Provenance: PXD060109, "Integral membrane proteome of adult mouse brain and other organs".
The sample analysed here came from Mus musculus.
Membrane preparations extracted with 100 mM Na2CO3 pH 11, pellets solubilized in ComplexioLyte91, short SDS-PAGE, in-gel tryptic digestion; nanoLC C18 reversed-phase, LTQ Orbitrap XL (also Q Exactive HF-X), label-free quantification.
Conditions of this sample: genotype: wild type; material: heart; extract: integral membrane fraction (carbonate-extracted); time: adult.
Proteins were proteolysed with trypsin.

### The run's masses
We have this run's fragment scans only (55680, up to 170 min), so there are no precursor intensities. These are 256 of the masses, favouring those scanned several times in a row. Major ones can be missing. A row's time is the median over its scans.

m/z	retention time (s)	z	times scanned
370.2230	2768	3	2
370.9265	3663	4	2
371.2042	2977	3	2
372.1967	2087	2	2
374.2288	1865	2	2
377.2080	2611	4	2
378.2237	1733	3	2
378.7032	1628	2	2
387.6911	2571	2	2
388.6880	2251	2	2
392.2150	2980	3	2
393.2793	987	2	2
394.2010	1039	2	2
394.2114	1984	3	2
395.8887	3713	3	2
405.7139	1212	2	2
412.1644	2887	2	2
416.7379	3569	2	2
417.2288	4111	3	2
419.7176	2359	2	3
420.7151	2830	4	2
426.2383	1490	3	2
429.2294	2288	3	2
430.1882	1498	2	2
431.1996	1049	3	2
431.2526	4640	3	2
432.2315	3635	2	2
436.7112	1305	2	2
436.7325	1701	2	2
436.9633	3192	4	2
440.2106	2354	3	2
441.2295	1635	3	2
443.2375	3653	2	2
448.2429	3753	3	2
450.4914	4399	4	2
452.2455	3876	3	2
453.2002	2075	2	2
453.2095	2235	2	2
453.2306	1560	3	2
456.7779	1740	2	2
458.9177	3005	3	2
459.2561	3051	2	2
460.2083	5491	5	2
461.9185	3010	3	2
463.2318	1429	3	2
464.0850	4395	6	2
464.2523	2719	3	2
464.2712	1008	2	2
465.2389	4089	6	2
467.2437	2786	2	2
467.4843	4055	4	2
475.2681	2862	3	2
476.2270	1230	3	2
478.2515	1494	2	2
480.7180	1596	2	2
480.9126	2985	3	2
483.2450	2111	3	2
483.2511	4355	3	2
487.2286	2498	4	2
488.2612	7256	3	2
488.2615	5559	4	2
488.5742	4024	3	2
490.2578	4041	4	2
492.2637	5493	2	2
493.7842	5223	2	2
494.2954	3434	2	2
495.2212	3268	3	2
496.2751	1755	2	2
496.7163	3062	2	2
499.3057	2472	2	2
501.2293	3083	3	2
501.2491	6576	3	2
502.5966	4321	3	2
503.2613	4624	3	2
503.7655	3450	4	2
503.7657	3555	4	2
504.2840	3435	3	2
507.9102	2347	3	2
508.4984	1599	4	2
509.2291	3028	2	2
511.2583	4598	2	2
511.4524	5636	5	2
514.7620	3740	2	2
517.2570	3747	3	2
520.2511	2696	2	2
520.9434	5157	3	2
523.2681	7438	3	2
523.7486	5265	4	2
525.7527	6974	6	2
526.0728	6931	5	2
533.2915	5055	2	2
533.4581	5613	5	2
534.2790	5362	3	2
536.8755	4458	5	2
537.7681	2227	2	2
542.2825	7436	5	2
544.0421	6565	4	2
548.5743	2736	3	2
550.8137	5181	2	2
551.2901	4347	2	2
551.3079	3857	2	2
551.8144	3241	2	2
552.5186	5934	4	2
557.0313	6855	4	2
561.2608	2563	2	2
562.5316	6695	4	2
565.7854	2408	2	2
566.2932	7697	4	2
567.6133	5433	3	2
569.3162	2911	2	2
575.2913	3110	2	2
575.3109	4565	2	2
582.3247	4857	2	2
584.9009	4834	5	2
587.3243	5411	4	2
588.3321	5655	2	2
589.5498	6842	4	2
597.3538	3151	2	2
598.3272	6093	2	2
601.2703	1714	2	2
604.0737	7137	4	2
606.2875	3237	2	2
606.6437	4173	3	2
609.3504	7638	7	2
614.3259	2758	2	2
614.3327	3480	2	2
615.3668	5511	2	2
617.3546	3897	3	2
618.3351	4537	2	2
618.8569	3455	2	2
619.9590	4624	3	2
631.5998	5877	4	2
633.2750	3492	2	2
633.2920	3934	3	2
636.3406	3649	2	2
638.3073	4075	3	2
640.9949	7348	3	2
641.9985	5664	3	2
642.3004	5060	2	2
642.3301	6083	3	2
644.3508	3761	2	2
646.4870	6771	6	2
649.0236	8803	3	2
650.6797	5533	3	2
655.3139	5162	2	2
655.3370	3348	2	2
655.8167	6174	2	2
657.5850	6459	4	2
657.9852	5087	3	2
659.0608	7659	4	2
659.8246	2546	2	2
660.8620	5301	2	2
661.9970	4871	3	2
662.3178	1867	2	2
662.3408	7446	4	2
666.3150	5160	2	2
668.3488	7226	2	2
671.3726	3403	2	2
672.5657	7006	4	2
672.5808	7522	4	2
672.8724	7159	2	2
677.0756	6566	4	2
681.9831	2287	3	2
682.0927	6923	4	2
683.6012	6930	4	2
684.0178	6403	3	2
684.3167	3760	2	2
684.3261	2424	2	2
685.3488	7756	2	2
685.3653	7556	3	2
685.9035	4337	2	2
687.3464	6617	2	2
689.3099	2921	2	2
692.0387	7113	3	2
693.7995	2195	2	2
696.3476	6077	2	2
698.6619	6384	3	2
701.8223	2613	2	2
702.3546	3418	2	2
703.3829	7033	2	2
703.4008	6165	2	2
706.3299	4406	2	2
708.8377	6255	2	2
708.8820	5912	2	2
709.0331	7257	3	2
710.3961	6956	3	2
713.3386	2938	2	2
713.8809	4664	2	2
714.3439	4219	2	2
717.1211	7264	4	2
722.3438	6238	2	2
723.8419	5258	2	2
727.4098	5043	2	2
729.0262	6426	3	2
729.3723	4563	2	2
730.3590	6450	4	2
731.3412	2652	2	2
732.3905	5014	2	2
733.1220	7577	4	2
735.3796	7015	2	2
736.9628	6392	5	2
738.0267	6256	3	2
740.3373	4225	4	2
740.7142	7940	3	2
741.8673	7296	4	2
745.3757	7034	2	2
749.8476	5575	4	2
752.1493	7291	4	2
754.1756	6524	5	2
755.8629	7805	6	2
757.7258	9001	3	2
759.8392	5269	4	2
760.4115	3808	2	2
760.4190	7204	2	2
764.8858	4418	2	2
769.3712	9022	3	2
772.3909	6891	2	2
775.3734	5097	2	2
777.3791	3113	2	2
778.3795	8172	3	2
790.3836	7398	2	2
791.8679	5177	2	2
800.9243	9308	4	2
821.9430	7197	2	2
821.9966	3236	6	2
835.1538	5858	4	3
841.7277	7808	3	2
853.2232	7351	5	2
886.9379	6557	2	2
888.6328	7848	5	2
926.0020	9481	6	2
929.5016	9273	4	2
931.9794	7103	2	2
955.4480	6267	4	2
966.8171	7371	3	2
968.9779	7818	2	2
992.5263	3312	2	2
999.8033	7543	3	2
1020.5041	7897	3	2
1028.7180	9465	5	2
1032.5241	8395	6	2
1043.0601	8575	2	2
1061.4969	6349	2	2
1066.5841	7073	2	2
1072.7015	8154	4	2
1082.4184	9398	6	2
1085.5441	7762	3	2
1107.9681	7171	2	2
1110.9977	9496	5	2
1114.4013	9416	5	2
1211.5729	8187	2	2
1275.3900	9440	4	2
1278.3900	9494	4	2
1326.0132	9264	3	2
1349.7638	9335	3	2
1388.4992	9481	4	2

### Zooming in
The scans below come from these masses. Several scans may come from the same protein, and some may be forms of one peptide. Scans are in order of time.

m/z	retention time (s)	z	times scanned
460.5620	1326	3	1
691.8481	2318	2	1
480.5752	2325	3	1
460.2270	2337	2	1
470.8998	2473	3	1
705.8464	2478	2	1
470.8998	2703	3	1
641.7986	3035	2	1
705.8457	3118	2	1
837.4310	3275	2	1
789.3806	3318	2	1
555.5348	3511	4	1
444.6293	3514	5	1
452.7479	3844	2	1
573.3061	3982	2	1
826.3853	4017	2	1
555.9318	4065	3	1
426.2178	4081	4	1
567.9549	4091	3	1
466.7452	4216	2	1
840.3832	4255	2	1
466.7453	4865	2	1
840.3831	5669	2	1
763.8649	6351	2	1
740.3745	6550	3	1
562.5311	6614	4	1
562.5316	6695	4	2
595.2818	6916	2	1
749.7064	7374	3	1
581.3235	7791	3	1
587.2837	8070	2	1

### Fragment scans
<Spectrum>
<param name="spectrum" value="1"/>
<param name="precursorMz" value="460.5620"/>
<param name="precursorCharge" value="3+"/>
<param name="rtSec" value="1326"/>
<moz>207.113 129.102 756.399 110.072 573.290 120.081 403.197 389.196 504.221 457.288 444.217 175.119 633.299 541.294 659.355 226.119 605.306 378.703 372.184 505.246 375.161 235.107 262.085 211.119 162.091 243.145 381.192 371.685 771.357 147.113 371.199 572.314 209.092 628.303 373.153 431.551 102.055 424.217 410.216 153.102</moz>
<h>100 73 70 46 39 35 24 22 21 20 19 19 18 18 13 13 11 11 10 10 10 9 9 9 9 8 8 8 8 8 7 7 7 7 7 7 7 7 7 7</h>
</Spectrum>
Putative peptide: SFM(+15.99)NKPSDGRPK
Confidence in the match: high
Fragment assignments: 120.081 is imm(F), 129.102 is y1-H2O, 147.113 is y1, 207.113 is a2, 235.107 is b2, 243.145 is internal NK, 262.085 is internal M(+15.99)N, 378.703 is y7++, 431.551 is y11+++, 457.288 is y4, 541.294 is y10-CH4SO++, 572.314 is y5, 573.290 is y10++, 756.399 is y7

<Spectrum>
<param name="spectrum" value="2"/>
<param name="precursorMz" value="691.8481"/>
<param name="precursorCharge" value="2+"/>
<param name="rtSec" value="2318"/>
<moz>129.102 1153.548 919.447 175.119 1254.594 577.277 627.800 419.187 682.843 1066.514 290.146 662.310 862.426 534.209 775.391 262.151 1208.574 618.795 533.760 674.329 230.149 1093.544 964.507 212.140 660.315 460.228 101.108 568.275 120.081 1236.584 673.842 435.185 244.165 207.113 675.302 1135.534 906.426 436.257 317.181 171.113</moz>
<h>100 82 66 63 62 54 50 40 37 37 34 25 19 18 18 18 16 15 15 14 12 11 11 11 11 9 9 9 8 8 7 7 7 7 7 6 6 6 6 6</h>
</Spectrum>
Putative peptide: KTSFGSLKDEDR
Confidence in the match: high
Fragment assignments: 101.108 is a1, 120.081 is imm(F), 175.119 is y1, 212.140 is b2-H2O, 230.149 is b2, 290.146 is y2, 317.181 is b3, 419.187 is y3, 460.228 is y8++, 533.760 is y9++, 534.209 is y4, 568.275 is y10-H2O++, 577.277 is y10++, 618.795 is y11-H2O++, 627.800 is y11++, 662.310 is y5, 682.843 is prec-H2O++, 775.391 is y6, 862.426 is y7, 919.447 is y8, 964.507 is b9, 1066.514 is y9, 1093.544 is b10, 1135.534 is y10-H2O, 1153.548 is y10, 1208.574 is b11, 1236.584 is y11-H2O, 1254.594 is y11

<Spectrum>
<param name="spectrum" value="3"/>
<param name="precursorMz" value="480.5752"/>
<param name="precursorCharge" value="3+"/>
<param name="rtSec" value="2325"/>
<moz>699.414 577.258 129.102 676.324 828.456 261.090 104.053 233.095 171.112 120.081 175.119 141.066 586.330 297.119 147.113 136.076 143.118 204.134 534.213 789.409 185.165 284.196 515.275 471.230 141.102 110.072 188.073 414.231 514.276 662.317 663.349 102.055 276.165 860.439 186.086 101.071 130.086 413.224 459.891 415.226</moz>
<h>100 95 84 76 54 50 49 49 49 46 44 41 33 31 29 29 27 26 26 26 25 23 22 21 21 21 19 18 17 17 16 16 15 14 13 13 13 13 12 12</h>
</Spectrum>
Putative peptide: unassigned

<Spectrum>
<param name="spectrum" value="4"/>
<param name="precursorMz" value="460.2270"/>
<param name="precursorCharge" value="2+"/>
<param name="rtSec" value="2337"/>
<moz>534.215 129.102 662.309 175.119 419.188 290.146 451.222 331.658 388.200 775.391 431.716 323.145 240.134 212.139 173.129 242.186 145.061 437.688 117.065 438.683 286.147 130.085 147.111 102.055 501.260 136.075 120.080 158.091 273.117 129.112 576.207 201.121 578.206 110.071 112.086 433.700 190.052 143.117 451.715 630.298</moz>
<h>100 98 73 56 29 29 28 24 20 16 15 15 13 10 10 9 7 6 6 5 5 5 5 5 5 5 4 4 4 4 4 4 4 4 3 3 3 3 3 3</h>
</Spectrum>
Against scan 2, the neutral mass is about 463.24 Da lighter. Recurring here: that scan's y1, y2, y3, y4, y5 and y6. Shifted by that mass: scan 2's b9 to 501.260 (b5 here).
Putative peptide: GSLKDEDR
Confidence in the match: high
Fragment assignments: 102.055 is imm(E), 112.086 is imm(R-NH3), 117.065 is a2, 129.112 is imm(R), 145.061 is b2, 158.091 is y1-NH3, 173.129 is internal SL-CO, 175.119 is y1, 201.121 is internal SL, 240.134 is b3-H2O, 242.186 is internal LK, 273.117 is y2-NH3, 290.146 is y2, 323.145 is y5-NH3++, 331.658 is y5++, 388.200 is y6++, 419.188 is y3, 431.716 is y7++, 451.222 is prec-H2O++, 451.715 is prec-NH3++, 501.260 is b5, 534.215 is y4, 662.309 is y5, 775.391 is y6

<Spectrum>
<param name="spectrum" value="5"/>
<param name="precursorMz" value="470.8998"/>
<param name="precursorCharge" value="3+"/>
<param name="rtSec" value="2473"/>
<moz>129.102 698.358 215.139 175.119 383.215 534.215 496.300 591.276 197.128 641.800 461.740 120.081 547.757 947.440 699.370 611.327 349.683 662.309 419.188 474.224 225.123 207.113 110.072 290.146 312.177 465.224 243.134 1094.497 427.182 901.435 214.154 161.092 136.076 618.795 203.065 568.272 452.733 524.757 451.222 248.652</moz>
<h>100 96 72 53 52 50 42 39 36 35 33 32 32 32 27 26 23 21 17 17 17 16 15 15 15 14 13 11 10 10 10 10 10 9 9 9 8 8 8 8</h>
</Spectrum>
Compared with scan 2, the neutral mass is about 28.00 Da heavier. Recurring here: that scan's y1, y2, y3, y4 and y5. Moved by the same mass, divided by the ion's charge: that scan's y8 to 947.440, y8++ to 474.224, y9++ to 547.757, y10++ to 591.276, y11++ to 641.800.
Putative peptide: KTSFGS(+27.99)LKDEDR
Confidence in the match: fairly high
Fragment assignments: 120.081 is imm(F), 175.119 is y1, 290.146 is y2, 419.188 is y3, 465.224 is prec-NH3+++, 474.224 is y8++, 534.215 is y4, 547.757 is y9++, 591.276 is y10++, 618.795 is b11++, 641.800 is y11++, 662.309 is y5, 947.440 is y8

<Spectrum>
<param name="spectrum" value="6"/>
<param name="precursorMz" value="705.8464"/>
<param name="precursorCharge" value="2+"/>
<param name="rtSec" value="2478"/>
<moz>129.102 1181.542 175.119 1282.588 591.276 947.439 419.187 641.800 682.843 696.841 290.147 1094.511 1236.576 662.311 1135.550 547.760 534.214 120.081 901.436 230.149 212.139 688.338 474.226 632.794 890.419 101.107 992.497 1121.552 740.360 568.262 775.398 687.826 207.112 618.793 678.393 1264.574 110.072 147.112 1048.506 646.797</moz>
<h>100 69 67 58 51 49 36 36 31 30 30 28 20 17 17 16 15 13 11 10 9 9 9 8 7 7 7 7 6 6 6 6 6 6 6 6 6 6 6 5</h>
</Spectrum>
The same neutral mass as scan 5, at another charge and at about the same time. Shared peaks include scan 5's y3, y4, y5, y8, y8++, y9++, y10++ and y11++.
Putative peptide: KTSFGS(+27.99)LKDEDR
Confidence in the match: fairly high
Fragment assignments: 101.107 is a1, 120.081 is imm(F), 175.119 is y1, 212.139 is b2-H2O, 230.149 is b2, 290.147 is y2, 419.187 is y3, 474.226 is y8++, 534.214 is y4, 547.760 is y9++, 591.276 is y10++, 618.793 is b11++, 632.794 is y11-H2O++, 641.800 is y11++, 662.311 is y5, 696.841 is prec-H2O++, 775.398 is y6, 890.419 is y7, 947.439 is y8, 992.497 is b9, 1094.511 is y9, 1121.552 is b10, 1181.542 is y10, 1236.576 is b11, 1264.574 is y11-H2O, 1282.588 is y11

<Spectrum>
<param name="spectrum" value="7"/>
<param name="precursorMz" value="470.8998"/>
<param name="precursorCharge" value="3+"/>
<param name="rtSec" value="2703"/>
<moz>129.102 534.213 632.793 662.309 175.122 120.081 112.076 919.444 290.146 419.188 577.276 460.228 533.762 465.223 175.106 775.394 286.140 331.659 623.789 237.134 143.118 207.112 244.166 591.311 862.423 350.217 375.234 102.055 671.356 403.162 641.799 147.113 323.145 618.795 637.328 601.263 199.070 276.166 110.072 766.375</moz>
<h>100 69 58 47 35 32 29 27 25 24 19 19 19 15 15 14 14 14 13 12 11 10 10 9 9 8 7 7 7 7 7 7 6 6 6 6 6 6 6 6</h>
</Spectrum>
Same precursor as scan 5, but 4 min later. A modification may sit on another residue here, which would move the fragments between the two sites. Recurring here: that scan's b11++, y1, y2, y3, y4, y5 and y11++.
Putative peptide: KT(+27.99)SFGSLKDEDR
Confidence in the match: medium
Alternative assignments: KTS(+27.99)FGSLKDEDR (very low)
Positional isomers that this scan does not fully resolve.
Fragment assignments under the best match: 102.055 is imm(E), 120.081 is imm(F), 175.122 is y1, 290.146 is y2, 323.145 is y5-NH3++, 331.659 is y5++, 419.188 is y3, 460.228 is y8++, 465.223 is prec-NH3+++, 533.762 is y9++, 534.213 is y4, 577.276 is y10++, 618.795 is b11++, 632.793 is y11-H2O++, 641.799 is y11++, 662.309 is y5, 775.394 is y6, 862.423 is y7, 919.444 is y8

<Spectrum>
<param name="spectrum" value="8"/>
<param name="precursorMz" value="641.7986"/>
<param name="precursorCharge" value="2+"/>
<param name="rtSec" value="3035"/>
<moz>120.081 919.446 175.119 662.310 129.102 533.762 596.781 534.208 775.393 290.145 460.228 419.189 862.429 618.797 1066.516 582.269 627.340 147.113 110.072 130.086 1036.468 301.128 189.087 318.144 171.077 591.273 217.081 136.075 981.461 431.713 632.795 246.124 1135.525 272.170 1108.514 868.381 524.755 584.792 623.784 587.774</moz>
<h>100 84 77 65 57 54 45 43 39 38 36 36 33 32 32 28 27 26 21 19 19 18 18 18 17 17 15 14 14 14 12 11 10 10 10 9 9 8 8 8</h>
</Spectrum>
Against scan 5, the neutral mass is about 128.09 Da lighter. Shared peaks include that scan's y1, y2, y3, y4, y5 and y10++.
Putative peptide: TS(+27.99)FGSLKDEDR
Confidence in the match: medium
Alternative assignments: (+27.99)-TSFGSLKDEDR (very low)
Positional isomers that this scan does not fully resolve.
Fragment assignments under the best match: 120.081 is imm(F), 175.119 is y1, 189.087 is a2, 217.081 is b2, 290.145 is y2, 419.189 is y3, 431.713 is y7++, 460.228 is y8++, 524.755 is y9-H2O++, 533.762 is y9++, 534.208 is y4, 582.269 is y10-H2O++, 591.273 is y10++, 632.795 is prec-H2O++, 662.310 is y5, 775.393 is y6, 862.429 is y7, 919.446 is y8, 1066.516 is y9

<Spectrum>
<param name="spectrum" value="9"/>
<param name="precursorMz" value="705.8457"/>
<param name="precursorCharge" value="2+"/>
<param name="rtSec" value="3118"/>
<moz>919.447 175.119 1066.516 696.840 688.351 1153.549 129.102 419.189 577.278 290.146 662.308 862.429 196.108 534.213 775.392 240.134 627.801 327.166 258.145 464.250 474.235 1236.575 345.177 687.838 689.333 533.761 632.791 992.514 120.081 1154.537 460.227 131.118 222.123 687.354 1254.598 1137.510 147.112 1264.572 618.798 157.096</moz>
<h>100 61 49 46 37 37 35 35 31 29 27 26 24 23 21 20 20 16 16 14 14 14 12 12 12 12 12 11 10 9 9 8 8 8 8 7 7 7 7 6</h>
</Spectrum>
Same neutral mass as scan 5, at another charge, but 11 min later. A modification may sit on another residue here, which would move the fragments between the two sites. The peaks in common include scan 5's y1, y2, y3, y4 and y5.
Putative peptide: (+27.99)-KTSFGSLKDEDR
Confidence in the match: fairly high
Alternative assignments: K(+27.99)TSFGSLKDEDR (very low)
Positional isomers that this scan does not fully resolve.
Fragment assignments under the best match: 120.081 is imm(F), 129.102 is a1, 157.096 is b1, 175.119 is y1, 240.134 is b2-H2O, 258.145 is b2, 290.146 is y2, 327.166 is b3-H2O, 345.177 is b3, 419.189 is y3, 460.227 is y8++, 474.235 is b4-H2O, 533.761 is y9++, 534.213 is y4, 577.278 is y10++, 627.801 is y11++, 662.308 is y5, 696.840 is prec-H2O++, 775.392 is y6, 862.429 is y7, 919.447 is y8, 1066.516 is y9, 1153.549 is y10, 1236.575 is b11, 1254.598 is y11

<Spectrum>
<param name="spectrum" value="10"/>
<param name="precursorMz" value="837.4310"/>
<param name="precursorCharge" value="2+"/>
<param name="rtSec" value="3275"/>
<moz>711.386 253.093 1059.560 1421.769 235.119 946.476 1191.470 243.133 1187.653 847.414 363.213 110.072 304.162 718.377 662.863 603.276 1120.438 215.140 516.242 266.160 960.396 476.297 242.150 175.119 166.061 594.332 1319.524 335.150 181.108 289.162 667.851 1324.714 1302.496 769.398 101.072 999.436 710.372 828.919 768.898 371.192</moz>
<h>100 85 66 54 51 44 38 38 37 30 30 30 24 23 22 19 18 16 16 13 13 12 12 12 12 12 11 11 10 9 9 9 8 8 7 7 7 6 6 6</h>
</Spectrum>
Putative peptide: HDPHKLVEGC(+57.02)LVGGR
Confidence in the match: high
Fragment assignments: 110.072 is imm(H), 175.119 is y1, 235.119 is internal PH, 253.093 is b2, 266.160 is internal HK, 289.162 is y3, 363.213 is internal PHK, 476.297 is internal PHKL, 594.332 is y11++, 662.863 is y12++, 710.372 is b6-H2O, 711.386 is y13++, 768.898 is y14++, 769.398 is y14++ M+1, 828.919 is prec-NH3++, 847.414 is y8, 946.476 is y9, 1059.560 is y10, 1187.653 is y11, 1324.714 is y12, 1421.769 is y13
Probable second peptide in the scan: IELQAC(+57.02)NQDSPDER (2+, m/z 837.87): 243.133 is b2, 304.162 is y2, 516.242 is y4, 603.276 is y5, 960.396 is y8, 1120.438 is y9, 1191.470 is y10, 1319.524 is y11

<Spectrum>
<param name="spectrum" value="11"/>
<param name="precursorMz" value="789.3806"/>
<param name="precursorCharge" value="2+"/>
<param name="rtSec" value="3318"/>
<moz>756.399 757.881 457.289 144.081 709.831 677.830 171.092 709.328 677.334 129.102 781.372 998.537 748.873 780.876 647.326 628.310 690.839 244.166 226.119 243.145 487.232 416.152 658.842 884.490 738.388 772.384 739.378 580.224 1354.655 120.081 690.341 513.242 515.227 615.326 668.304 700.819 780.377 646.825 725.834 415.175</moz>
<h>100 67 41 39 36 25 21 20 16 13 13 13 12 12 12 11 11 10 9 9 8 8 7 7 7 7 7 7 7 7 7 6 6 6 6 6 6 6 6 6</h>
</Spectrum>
Putative peptide: (+27.99)-WSFMNKPSDGRPK
Confidence in the match: very low
Fragment assignments: 120.081 is imm(F), 129.102 is y1-H2O, 244.166 is y2, 457.289 is y4, 513.242 is internal PSDGR, 580.224 is b4, 738.388 is y7-H2O, 739.378 is y7-NH3, 756.399 is y7, 780.377 is prec-H2O++, 884.490 is y8, 998.537 is y9

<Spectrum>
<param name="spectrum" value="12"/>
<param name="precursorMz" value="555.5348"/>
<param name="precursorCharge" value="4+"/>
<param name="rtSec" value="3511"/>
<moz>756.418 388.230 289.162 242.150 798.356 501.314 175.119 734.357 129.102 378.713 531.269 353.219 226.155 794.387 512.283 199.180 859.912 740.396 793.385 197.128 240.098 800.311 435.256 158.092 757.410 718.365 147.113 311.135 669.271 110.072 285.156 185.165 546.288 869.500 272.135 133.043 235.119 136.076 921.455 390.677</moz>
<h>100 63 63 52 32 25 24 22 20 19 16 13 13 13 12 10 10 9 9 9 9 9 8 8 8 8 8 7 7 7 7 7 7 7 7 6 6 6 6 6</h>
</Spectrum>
Relative to scan 10, the neutral mass is about 545.26 Da heavier. Shared peaks include that scan's y1 and y3. Moved by the same mass: that scan's b2 to 798.356 (b6 here).
Putative peptide: EIM(+15.99)RHDPHKLVEGC(+57.02)LVGGR
Confidence in the match: fairly high
Fragment assignments: 110.072 is imm(H), 133.043 is imm(C(cam)), 158.092 is y1-NH3, 175.119 is y1, 272.135 is y3-NH3, 289.162 is y3, 388.230 is y4, 390.677 is b6-H2O++, 501.314 is y5, 718.365 is y7, 734.357 is b6-CH4SO, 798.356 is b6, 859.912 is b14++

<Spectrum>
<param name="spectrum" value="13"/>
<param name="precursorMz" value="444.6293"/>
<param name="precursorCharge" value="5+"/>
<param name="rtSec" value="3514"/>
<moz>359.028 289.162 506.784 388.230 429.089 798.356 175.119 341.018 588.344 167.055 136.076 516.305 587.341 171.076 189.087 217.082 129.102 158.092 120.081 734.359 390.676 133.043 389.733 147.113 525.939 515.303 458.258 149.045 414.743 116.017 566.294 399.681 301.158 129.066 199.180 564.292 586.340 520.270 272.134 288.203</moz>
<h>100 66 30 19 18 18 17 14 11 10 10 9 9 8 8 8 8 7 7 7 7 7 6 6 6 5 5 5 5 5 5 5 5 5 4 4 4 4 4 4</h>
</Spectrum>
The same neutral mass as scan 12, in a different charge state and at about the same time. Shared peaks include that scan's b6, y1, y3 and y4.
Putative peptide: EIM(+15.99)RHDPHKLVEGC(+57.02)LVGGR
Confidence in the match: fairly high
Fragment assignments: 133.043 is imm(C(cam)), 158.092 is y1-NH3, 175.119 is y1, 272.134 is y3-NH3, 289.162 is y3, 388.230 is y4, 390.676 is b6-H2O++, 399.681 is b6++, 520.270 is b13+++, 734.359 is b6-CH4SO, 798.356 is b6

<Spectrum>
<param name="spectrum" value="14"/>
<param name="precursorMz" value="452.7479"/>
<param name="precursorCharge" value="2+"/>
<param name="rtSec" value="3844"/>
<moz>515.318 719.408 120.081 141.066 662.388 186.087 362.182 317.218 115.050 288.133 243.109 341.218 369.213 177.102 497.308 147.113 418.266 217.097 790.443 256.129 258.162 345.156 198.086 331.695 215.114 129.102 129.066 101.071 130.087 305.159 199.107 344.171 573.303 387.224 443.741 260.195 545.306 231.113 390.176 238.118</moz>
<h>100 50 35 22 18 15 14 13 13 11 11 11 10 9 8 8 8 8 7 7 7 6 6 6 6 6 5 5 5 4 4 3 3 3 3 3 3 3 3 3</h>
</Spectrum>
Putative peptide: GGAGFPTGLK
Confidence in the match: high
Fragment assignments: 101.071 is internal GA-CO, 115.050 is b2, 120.081 is imm(F), 129.066 is internal GA, 129.102 is y1-H2O, 130.087 is y1-NH3, 147.113 is y1, 186.087 is b3, 199.107 is internal PT, 215.114 is a4, 238.118 is internal PTG-H2O, 243.109 is b4, 256.129 is internal PTG, 258.162 is y5++, 260.195 is y2, 317.218 is y3, 331.695 is y6++, 362.182 is a5, 369.213 is internal PTGL, 390.176 is b5, 418.266 is y4, 443.741 is prec-H2O++, 497.308 is y5-H2O, 515.318 is y5, 662.388 is y6, 719.408 is y7, 790.443 is y8

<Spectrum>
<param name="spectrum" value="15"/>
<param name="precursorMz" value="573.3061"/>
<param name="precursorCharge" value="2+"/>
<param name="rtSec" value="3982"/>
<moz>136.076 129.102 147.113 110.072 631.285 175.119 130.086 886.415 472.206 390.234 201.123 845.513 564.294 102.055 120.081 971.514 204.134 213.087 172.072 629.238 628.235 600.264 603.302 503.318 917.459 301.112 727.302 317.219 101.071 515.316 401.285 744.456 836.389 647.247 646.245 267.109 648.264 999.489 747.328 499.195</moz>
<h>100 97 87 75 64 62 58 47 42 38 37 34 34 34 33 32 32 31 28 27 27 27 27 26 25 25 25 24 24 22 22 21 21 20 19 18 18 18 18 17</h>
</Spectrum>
Putative peptide: no reliable match

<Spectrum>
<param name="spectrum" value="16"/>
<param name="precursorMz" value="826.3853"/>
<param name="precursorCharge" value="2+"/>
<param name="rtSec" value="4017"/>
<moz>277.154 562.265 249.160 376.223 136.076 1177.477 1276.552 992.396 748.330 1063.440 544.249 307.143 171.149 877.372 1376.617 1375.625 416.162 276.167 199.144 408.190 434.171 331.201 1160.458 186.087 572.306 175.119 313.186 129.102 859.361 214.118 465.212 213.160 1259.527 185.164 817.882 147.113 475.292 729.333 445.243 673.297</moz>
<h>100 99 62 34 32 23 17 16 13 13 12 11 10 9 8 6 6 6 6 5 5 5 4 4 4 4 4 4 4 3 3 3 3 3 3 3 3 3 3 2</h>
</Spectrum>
Putative peptide: YLVVNADEGEPGTC(+57.02)K
Confidence in the match: high
Fragment assignments: 129.102 is y1-H2O, 136.076 is imm(Y), 147.113 is y1, 171.149 is internal VV-CO, 185.164 is internal LV-CO, 186.087 is internal NA, 199.144 is internal VV, 213.160 is internal LV, 214.118 is internal VN, 249.160 is a2, 277.154 is b2, 307.143 is y2, 313.186 is internal VVN, 376.223 is b3, 408.190 is y3, 416.162 is internal PGTC(+57.02), 465.212 is y4, 475.292 is b4, 544.249 is y5-H2O, 562.265 is y5, 572.306 is b5-NH3, 673.297 is y6-H2O, 748.330 is y7, 859.361 is y8-H2O, 877.372 is y8, 992.396 is y9, 1063.440 is y10, 1160.458 is y11-NH3, 1177.477 is y11, 1259.527 is y12-NH3, 1276.552 is y12, 1375.625 is y13, 1376.617 is y13 M+1

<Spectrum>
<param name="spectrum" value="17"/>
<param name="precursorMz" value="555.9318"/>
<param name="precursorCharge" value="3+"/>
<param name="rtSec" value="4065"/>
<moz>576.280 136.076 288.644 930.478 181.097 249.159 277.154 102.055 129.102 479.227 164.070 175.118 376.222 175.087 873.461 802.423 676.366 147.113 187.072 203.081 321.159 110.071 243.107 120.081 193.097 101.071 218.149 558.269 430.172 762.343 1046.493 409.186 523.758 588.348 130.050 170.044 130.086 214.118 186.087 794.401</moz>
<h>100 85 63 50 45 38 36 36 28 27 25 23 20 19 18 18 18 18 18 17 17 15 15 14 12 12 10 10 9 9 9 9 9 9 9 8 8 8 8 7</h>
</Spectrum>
Compared with scan 16, the neutral mass is about 14.02 Da heavier. Recurring here: that scan's b2, b3 and y1. Moved by the same mass: that scan's y2 to 321.159, y4 to 479.227, y5 to 576.280, y7 to 762.343.
Putative peptide: YLVVNADEGEPGTC(+71.04)K
Confidence in the match: medium
Fragment assignments: 102.055 is imm(E), 129.102 is y1-H2O, 130.086 is y1-NH3, 136.076 is imm(Y), 147.113 is y1, 186.087 is internal NA, 187.072 is internal AD, 214.118 is internal VN, 249.159 is a2, 277.154 is b2, 288.644 is y5++, 321.159 is y2, 376.222 is b3, 430.172 is internal PGTC(+71.04), 479.227 is y4, 558.269 is y5-H2O, 576.280 is y5, 762.343 is y7

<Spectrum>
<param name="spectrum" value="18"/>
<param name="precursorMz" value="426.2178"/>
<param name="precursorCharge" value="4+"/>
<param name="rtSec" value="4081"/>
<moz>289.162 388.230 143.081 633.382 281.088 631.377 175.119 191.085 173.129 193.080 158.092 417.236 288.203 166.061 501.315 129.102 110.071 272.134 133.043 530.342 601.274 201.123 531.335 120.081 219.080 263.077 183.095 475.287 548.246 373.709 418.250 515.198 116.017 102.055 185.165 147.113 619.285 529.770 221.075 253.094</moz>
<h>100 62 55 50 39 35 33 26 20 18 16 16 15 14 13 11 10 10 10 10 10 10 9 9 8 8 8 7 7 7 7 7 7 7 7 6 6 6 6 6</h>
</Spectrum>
Relative to scan 10, the neutral mass is about 27.99 Da heavier. Recurring here: scan 10's y1 and y3. Moved by the same mass: scan 10's b2 to 281.088.
Putative peptide: (+27.99)-HDPHKLVEGC(+57.02)LVGGR
Confidence in the match: fairly high
Fragment assignments: 102.055 is imm(E), 110.071 is imm(H), 133.043 is imm(C(cam)), 158.092 is y1-NH3, 166.061 is b1, 175.119 is y1, 253.094 is a2, 263.077 is b2-H2O, 272.134 is y3-NH3, 281.088 is b2, 289.162 is y3, 388.230 is y4, 501.315 is y5, 515.198 is b4, 601.274 is b10++

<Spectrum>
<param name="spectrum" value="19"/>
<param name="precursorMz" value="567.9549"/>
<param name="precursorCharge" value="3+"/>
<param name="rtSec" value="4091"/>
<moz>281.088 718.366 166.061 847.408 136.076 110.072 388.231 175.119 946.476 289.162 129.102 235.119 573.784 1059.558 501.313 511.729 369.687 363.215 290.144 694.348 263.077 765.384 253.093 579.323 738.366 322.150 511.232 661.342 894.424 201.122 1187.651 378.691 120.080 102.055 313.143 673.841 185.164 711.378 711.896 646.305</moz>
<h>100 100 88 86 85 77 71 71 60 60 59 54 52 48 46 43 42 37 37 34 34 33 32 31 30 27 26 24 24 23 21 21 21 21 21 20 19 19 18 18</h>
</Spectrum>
Same neutral mass as scan 18, in a different charge state and at about the same time. Recurring here: scan 18's b1, b2, y1, y3, y4 and y5.
Putative peptide: (+27.99)-HDPHKLVEGC(+57.02)LVGGR
Confidence in the match: fairly high
Fragment assignments: 102.055 is imm(E), 110.072 is imm(H), 166.061 is b1, 175.119 is y1, 235.119 is internal PH, 253.093 is a2, 263.077 is b2-H2O, 281.088 is b2, 289.162 is y3, 313.143 is b5-H2O++, 322.150 is b5++, 363.215 is internal PHK, 369.687 is b6-H2O++, 378.691 is b6++, 388.231 is y4, 501.313 is y5, 661.342 is y6, 711.378 is y13++, 718.366 is y7, 738.366 is b6-H2O, 847.408 is y8, 946.476 is y9, 1059.558 is y10, 1187.651 is y11

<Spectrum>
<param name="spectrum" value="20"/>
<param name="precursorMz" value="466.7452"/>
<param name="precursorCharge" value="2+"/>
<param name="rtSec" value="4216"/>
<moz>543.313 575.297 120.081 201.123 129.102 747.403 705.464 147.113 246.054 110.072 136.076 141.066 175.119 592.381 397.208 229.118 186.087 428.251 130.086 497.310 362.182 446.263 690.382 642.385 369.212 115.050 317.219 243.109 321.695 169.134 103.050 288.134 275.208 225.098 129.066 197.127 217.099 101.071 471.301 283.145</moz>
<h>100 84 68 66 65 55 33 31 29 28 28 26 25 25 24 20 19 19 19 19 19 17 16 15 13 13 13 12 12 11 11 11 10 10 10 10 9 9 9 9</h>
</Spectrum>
Against scan 14, this peptide measures about 27.99 Da heavier. Recurring here: that scan's b2, b3, b4, y1 and y3. Shifted by that mass: scan 14's y4 to 446.263, y5 to 543.313, y6 to 690.382, y7 to 747.403.
Putative peptide: GGAGFPT(+27.99)GLK
Confidence in the match: fairly high
Fragment assignments: 115.050 is b2, 120.081 is imm(F), 129.102 is y1-H2O, 130.086 is y1-NH3, 147.113 is y1, 186.087 is b3, 225.098 is b4-H2O, 243.109 is b4, 317.219 is y3, 397.208 is internal PT(+27.99)GL, 428.251 is y4-H2O, 446.263 is y4, 543.313 is y5, 690.382 is y6, 747.403 is y7

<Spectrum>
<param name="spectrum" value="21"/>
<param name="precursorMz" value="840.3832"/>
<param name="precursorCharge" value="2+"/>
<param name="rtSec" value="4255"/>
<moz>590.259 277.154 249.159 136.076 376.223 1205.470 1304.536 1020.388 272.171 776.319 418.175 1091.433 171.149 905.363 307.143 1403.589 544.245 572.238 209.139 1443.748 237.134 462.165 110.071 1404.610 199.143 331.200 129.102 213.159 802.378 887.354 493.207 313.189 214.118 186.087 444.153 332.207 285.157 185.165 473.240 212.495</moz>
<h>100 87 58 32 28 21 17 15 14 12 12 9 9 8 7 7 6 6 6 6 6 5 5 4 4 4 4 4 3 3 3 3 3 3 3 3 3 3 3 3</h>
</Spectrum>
Compared with scan 16, the neutral mass is about 28.00 Da heavier. The peaks in common include scan 16's b2, b3 and y2. Shifted by that mass: that scan's y4 to 493.207, y5 to 590.259, y7 to 776.319, y8 to 905.363, y9 to 1020.388.
Putative peptide: YLVVNADEGEPGT(+27.99)C(+57.02)K
Confidence in the match: fairly high
Fragment assignments: 129.102 is y1-H2O, 136.076 is imm(Y), 171.149 is internal VV-CO, 185.165 is internal LV-CO, 186.087 is internal NA, 199.143 is internal VV, 213.159 is internal LV, 214.118 is internal VN, 249.159 is a2, 277.154 is b2, 285.157 is internal VNA, 307.143 is y2, 313.189 is internal VVN, 376.223 is b3, 418.175 is y3-H2O, 444.153 is internal PGT(+27.99)C(+57.02), 493.207 is y4, 590.259 is y5, 776.319 is y7, 887.354 is y8-H2O, 905.363 is y8, 1020.388 is y9, 1091.433 is y10, 1205.470 is y11, 1304.536 is y12

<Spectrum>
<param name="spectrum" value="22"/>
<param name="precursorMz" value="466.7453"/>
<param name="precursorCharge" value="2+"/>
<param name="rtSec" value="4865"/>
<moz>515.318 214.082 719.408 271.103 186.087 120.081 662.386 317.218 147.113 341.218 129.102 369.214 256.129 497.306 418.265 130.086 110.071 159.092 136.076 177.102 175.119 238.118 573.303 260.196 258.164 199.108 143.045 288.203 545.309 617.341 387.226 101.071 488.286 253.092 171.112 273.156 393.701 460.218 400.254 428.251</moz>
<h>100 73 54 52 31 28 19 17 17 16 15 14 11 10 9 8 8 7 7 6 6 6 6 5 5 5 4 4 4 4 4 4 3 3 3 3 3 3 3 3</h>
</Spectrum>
Relative to scan 14, this peptide measures about 27.99 Da heavier. The peaks in common include that scan's y1, y2, y3, y4, y5, y5++, y6 and y7. Moved by the same mass: scan 14's b2 to 143.045, b3 to 214.082, b4 to 271.103.
Putative peptide: (+27.99)-GGAGFPTGLK
Confidence in the match: fairly high
Fragment assignments: 120.081 is imm(F), 129.102 is y1-H2O, 130.086 is y1-NH3, 143.045 is b2, 147.113 is y1, 171.112 is internal GL, 186.087 is a3, 199.108 is internal PT, 214.082 is b3, 238.118 is internal PTG-H2O, 253.092 is b4-H2O, 256.129 is internal PTG, 258.164 is y5++, 260.196 is y2, 271.103 is b4, 317.218 is y3, 369.214 is internal PTGL, 400.254 is y4-H2O, 418.265 is y4, 497.306 is y5-H2O, 515.318 is y5, 662.386 is y6, 719.408 is y7

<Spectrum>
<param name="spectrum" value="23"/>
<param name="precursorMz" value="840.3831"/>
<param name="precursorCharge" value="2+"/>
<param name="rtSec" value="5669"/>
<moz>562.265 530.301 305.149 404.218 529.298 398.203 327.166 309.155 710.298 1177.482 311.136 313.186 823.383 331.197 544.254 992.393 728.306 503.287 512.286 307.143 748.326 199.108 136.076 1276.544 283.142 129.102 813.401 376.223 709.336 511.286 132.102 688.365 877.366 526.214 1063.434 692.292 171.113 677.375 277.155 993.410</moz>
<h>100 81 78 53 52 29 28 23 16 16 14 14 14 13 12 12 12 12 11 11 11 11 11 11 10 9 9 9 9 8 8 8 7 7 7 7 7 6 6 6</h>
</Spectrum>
Against scan 16, this peptide measures about 28.00 Da heavier. The peaks in common include that scan's y2, y5, y7, y8, y9, y10, y11 and y12. Moved by the same mass: scan 16's b2 to 305.149, b3 to 404.218, b4 to 503.287.
Putative peptide: (+27.99)-YLVVNADEGEPGTC(+57.02)K
Confidence in the match: fairly high
Fragment assignments: 129.102 is y1-H2O, 136.076 is imm(Y), 277.155 is a2, 305.149 is b2, 307.143 is y2, 313.186 is internal VVN, 376.223 is a3, 404.218 is b3, 503.287 is b4, 544.254 is y5-H2O, 562.265 is y5, 688.365 is b6, 748.326 is y7, 877.366 is y8, 992.393 is y9, 1063.434 is y10, 1177.482 is y11, 1276.544 is y12

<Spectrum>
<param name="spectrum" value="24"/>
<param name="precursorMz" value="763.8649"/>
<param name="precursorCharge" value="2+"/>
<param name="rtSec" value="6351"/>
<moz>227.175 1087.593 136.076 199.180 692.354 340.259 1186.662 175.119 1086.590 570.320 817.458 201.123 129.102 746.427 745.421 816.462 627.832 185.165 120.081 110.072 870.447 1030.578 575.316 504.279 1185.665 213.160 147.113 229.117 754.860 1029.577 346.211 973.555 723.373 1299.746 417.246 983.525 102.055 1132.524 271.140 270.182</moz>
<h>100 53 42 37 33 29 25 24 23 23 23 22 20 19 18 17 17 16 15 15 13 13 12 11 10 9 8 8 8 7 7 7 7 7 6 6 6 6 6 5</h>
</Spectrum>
Putative peptide: (+27.99)-DEDRIFTNLYGR
Confidence in the match: medium
Fragment assignments: 102.055 is imm(E), 120.081 is imm(F), 136.076 is imm(Y), 175.119 is y1, 570.320 is y9++, 627.832 is y10++, 692.354 is y11++, 723.373 is y6, 754.860 is prec-H2O++, 870.447 is y7, 983.525 is y8, 1132.524 is b9

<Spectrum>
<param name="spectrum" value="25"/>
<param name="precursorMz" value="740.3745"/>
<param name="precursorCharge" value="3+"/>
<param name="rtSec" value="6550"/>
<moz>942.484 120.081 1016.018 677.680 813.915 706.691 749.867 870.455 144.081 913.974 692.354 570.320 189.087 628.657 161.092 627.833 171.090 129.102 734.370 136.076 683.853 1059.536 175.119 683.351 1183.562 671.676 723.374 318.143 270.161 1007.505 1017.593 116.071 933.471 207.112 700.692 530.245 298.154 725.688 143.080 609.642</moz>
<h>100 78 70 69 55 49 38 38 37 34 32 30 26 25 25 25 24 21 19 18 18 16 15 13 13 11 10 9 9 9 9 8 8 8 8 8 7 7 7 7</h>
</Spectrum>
Putative peptide: TSFGSLKDEDRIFTNLYGR
Confidence in the match: high
Fragment assignments: 120.081 is imm(F), 136.076 is imm(Y), 161.092 is a2, 175.119 is y1, 189.087 is b2, 318.143 is b3-H2O, 570.320 is y9++, 627.833 is y10++, 628.657 is y16+++, 677.680 is y17+++, 683.351 is y11-H2O++, 683.853 is y11-H2O++ M+1, 692.354 is y11++, 706.691 is y18+++, 723.374 is y6, 734.370 is prec-H2O+++, 749.867 is y12++, 813.915 is y13++, 870.455 is y7, 913.974 is y15++, 933.471 is y16-H2O++, 942.484 is y16++, 1007.505 is y17-NH3++, 1016.018 is y17++, 1059.536 is y18++

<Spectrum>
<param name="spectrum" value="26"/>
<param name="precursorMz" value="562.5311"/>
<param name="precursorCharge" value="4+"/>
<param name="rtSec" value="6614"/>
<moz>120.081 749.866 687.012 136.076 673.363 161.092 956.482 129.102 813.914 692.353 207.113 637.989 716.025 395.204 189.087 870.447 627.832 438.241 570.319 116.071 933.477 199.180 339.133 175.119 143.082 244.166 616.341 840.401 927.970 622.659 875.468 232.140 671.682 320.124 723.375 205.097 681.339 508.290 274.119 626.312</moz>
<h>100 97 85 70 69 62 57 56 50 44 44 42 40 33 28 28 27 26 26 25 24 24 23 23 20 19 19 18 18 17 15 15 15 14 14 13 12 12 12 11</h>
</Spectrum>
Compared with scan 25, this peptide measures about 27.99 Da heavier. Recurring here: scan 25's y1, y6, y7, y9++, y10++, y11++, y12++ and y13++. Shifted by that mass, divided by the ion's charge: that scan's y15++ to 927.970, y16++ to 956.482, y16+++ to 637.989, y17+++ to 687.012, y18+++ to 716.025.
Putative peptide: TSFGS(+27.99)LKDEDRIFTNLYGR
Confidence in the match: fairly high
Fragment assignments: 120.081 is imm(F), 136.076 is imm(Y), 161.092 is a2, 175.119 is y1, 189.087 is b2, 205.097 is internal FG, 232.140 is y2, 320.124 is internal FGS(+27.99), 395.204 is y3, 508.290 is y4, 570.319 is y9++, 627.832 is y10++, 637.989 is y16+++, 687.012 is y17+++, 692.353 is y11++, 716.025 is y18+++, 723.375 is y6, 749.866 is y12++, 813.914 is y13++, 870.447 is y7, 927.970 is y15++, 956.482 is y16++

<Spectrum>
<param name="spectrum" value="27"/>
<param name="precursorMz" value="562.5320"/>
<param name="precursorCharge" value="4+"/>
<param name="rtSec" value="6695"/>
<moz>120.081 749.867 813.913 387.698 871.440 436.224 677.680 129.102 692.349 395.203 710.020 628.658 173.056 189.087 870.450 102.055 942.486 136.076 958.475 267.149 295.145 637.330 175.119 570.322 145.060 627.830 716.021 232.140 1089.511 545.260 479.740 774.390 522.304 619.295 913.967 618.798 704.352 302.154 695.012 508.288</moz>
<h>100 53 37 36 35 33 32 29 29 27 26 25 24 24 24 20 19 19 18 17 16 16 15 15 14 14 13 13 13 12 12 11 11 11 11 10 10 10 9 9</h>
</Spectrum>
Putative peptide: (+27.99)-TSFGSLKDEDRIFTNLYGR
Confidence in the match: very low
Alternative assignments: TS(+27.99)FGSLKDEDRIFTNLYGR (very low); T(+27.99)SFGSLKDEDRIFTNLYGR (very low); TSFGS(+27.99)LKDEDRIFTNLYGR (very low)
Positional isomers that this scan does not fully resolve.
Fragment assignments under the best match: 102.055 is a1, 120.081 is imm(F), 136.076 is imm(Y), 145.060 is internal GS, 175.119 is y1, 189.087 is a2, 232.140 is y2, 395.203 is y3, 508.288 is y4, 570.322 is y9++, 627.830 is y10++, 628.658 is y16+++, 677.680 is y17+++, 692.349 is y11++, 749.867 is y12++, 813.913 is y13++, 870.450 is y7, 913.967 is y15++, 942.486 is y16++

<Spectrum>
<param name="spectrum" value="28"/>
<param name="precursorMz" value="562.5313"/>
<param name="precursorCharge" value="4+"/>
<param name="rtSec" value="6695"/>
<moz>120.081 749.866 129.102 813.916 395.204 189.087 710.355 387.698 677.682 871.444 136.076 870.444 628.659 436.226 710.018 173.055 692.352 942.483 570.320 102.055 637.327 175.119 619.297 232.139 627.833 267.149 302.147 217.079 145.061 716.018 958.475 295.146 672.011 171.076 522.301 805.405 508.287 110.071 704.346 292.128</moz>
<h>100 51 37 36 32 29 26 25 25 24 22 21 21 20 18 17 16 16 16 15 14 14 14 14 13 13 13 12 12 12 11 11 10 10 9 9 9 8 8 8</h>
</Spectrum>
Putative peptide: TSFGS(+27.99)LKDEDRIFTNLYGR
Confidence in the match: very low
Alternative assignments: TS(+27.99)FGSLKDEDRIFTNLYGR (very low); (+27.99)-TSFGSLKDEDRIFTNLYGR (very low); T(+27.99)SFGSLKDEDRIFTNLYGR (very low)
Positional isomers that this scan does not fully resolve.
Fragment assignments under the best match: 102.055 is imm(E), 120.081 is imm(F), 136.076 is imm(Y), 145.061 is internal GS(+27.99)-CO, 171.076 is b2-H2O, 173.055 is internal GS(+27.99), 175.119 is y1, 189.087 is b2, 232.139 is y2, 292.128 is internal SFG, 395.204 is y3, 508.287 is y4, 570.320 is y9++, 627.833 is y10++, 692.352 is y11++, 716.018 is y18+++, 749.866 is y12++, 805.405 is y13-NH3++, 813.916 is y13++, 870.444 is y7

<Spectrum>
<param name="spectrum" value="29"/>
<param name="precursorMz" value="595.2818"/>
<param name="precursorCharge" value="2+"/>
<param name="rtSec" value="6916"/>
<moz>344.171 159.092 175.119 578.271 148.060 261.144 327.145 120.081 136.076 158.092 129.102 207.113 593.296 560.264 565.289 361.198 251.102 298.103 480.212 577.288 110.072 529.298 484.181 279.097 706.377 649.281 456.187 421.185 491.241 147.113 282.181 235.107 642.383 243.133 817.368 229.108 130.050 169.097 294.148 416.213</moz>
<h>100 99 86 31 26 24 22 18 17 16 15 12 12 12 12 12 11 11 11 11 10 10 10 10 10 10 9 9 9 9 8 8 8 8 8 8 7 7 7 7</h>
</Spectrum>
Putative peptide: (+27.99)-GPDWILGEM(+15.99)K
Confidence in the match: medium
Fragment assignments: 129.102 is y1-H2O, 147.113 is y1, 159.092 is imm(W), 294.148 is y2, 298.103 is b3, 416.213 is y4-CH4SO, 456.187 is a4, 480.212 is y4, 484.181 is b4, 529.298 is y5-CH4SO, 593.296 is y5, 642.383 is y6-CH4SO, 706.377 is y6

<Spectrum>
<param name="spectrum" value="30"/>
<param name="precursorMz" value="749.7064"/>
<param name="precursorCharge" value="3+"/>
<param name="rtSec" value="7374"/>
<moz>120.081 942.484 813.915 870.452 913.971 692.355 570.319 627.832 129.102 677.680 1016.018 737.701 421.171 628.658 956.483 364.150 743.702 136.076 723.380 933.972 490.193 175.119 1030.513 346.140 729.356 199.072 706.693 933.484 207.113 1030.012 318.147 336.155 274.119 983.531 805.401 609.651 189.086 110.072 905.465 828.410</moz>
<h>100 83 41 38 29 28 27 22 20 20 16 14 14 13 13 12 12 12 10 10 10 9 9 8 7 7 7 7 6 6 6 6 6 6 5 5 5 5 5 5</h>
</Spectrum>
The same neutral mass as scan 26, in a different charge state, but 13 min later. A modification may sit on another residue here, which would move the fragments between the two sites. The peaks in common include that scan's y1, y6, y7, y9++, y10++, y11++ and y13++.
Putative peptide: (+27.99)-TSFGSLKDEDRIFTNLYGR
Confidence in the match: fairly high
Fragment assignments: 120.081 is imm(F), 136.076 is imm(Y), 175.119 is y1, 189.086 is a2, 199.072 is b2-H2O, 336.155 is a3, 346.140 is b3-H2O, 364.150 is b3, 421.171 is b4, 490.193 is b5-H2O, 570.319 is y9++, 627.832 is y10++, 628.658 is y16+++, 677.680 is y17+++, 692.355 is y11++, 706.693 is y18+++, 723.380 is y6, 743.702 is prec-H2O+++, 805.401 is y13-NH3++, 813.915 is y13++, 870.452 is y7, 905.465 is y15-NH3++, 913.971 is y15++, 933.484 is y16-H2O++, 933.972 is y16-NH3++, 942.484 is y16++, 983.531 is y8, 1016.018 is y17++

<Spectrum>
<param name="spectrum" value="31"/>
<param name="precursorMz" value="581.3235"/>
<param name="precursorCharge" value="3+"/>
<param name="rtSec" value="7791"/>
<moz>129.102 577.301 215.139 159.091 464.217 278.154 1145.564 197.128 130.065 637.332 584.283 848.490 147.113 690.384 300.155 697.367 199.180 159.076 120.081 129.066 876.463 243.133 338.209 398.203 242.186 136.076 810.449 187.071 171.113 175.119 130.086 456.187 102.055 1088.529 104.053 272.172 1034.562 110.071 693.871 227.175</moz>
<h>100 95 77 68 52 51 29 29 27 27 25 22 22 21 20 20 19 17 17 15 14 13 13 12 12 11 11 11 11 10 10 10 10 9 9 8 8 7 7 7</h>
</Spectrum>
Putative peptide: EILLKGPDWILGEMK
Confidence in the match: high
Fragment assignments: 102.055 is a1, 104.053 is imm(M), 129.102 is y1-H2O, 130.086 is y1-NH3, 147.113 is y1, 159.076 is internal GE-CO, 159.091 is imm(W), 171.113 is internal LG, 187.071 is internal GE, 199.180 is internal IL-CO, 215.139 is a2, 227.175 is internal IL, 242.186 is internal LK, 243.133 is b2, 278.154 is y2, 300.155 is internal LGE, 338.209 is b3-H2O, 398.203 is internal KGPD, 456.187 is internal GPDW, 464.217 is y4, 577.301 is y5, 637.332 is y11++, 690.384 is y6, 693.871 is y12++, 848.490 is b8-H2O, 876.463 is y7, 1034.562 is b9-H2O, 1145.564 is y10

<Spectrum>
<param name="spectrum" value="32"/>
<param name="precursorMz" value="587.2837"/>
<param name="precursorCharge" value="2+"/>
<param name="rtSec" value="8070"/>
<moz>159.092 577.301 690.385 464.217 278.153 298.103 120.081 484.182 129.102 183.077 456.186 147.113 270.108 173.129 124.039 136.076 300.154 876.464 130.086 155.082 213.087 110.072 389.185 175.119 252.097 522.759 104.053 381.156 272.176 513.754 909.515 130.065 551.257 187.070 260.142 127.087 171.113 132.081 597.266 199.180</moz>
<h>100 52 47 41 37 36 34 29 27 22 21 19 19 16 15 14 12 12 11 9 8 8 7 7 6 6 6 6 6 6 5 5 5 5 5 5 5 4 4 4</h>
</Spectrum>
Against scan 31, the neutral mass is about 568.40 Da lighter. The peaks in common include scan 31's y1, y2, y4, y5, y6 and y7.
Putative peptide: (+27.99)-GPDWILGEMK
Confidence in the match: fairly high
Fragment assignments: 104.053 is imm(M), 129.102 is y1-H2O, 130.086 is y1-NH3, 147.113 is y1, 155.082 is a2, 159.092 is imm(W), 171.113 is internal LG, 183.077 is b2, 187.070 is internal GE, 213.087 is internal PD, 260.142 is y2-H2O, 270.108 is a3, 278.153 is y2, 298.103 is b3, 300.154 is internal LGE, 389.185 is y3-H2O, 456.186 is a4, 464.217 is y4, 484.182 is b4, 577.301 is y5, 597.266 is b5, 690.385 is y6, 876.464 is y7

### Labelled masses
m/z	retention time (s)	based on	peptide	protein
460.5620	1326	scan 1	SFM(+15.99)NKPSDGRPK	Ndufv1
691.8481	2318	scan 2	KTSFGSLKDEDR	Ndufv1
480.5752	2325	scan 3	unassigned	-
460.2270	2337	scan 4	GSLKDEDR	Ndufv1
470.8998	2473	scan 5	KTSFGS(+27.99)LKDEDR	Ndufv1
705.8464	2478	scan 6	KTSFGS(+27.99)LKDEDR	Ndufv1
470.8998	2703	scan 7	KT(+27.99)SFGSLKDEDR (site uncertain)	Ndufv1
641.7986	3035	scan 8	TS(+27.99)FGSLKDEDR (site uncertain)	Ndufv1
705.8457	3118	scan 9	(+27.99)-KTSFGSLKDEDR (site uncertain)	Ndufv1
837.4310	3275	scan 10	HDPHKLVEGC(+57.02)LVGGR	Ndufv1
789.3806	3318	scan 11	(+27.99)-WSFMNKPSDGRPK (only a guess)	Ndufv1, if the peptide is right
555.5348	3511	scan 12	EIM(+15.99)RHDPHKLVEGC(+57.02)LVGGR	Ndufv1
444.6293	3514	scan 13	EIM(+15.99)RHDPHKLVEGC(+57.02)LVGGR	Ndufv1
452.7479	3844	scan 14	GGAGFPTGLK	Ndufv1
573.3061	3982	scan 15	unassigned	-
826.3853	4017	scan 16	YLVVNADEGEPGTC(+57.02)K	Ndufv1
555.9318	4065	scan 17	YLVVNADEGEPGTC(+71.04)K (uncertain)	Ndufv1, if the peptide is right
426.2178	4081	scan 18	(+27.99)-HDPHKLVEGC(+57.02)LVGGR	Ndufv1
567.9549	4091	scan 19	(+27.99)-HDPHKLVEGC(+57.02)LVGGR	Ndufv1
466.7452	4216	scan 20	GGAGFPT(+27.99)GLK	Ndufv1
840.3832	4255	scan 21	YLVVNADEGEPGT(+27.99)C(+57.02)K	Ndufv1
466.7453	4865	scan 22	(+27.99)-GGAGFPTGLK	Ndufv1
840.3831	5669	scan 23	(+27.99)-YLVVNADEGEPGTC(+57.02)K	Ndufv1
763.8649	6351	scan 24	(+27.99)-DEDRIFTNLYGR (uncertain)	Ndufv1, if the peptide is right
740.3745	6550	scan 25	TSFGSLKDEDRIFTNLYGR	Ndufv1
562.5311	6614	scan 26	TSFGS(+27.99)LKDEDRIFTNLYGR	Ndufv1
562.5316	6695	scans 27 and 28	TSFGS(+27.99)LKDEDRIFTNLYGR (only a guess)	Ndufv1, if the peptide is right
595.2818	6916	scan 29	(+27.99)-GPDWILGEM(+15.99)K (uncertain)	Ndufv1, if the peptide is right
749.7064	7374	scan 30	(+27.99)-TSFGSLKDEDRIFTNLYGR	Ndufv1
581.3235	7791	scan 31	EILLKGPDWILGEMK	Ndufv1
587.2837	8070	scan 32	(+27.99)-GPDWILGEMK	Ndufv1

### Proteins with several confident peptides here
- Scans 1, 2, 4, 5, 6, 7, 8, 9, 10, 12, 13, 14, 16, 18, 19, 20, 21, 22, 23, 25, 26, 30, 31 and 32: 11 peptides of NADH dehydrogenase [ubiquinone] flavoprotein 1, mitochondrial (Ndufv1, Q91YT0). These scans cover residues 29-48, 67-81, 89-98, 100-126 and 129-147 of its 464 residues. Scans 11, 17, 24, 27, 28 and 29 may belong here too.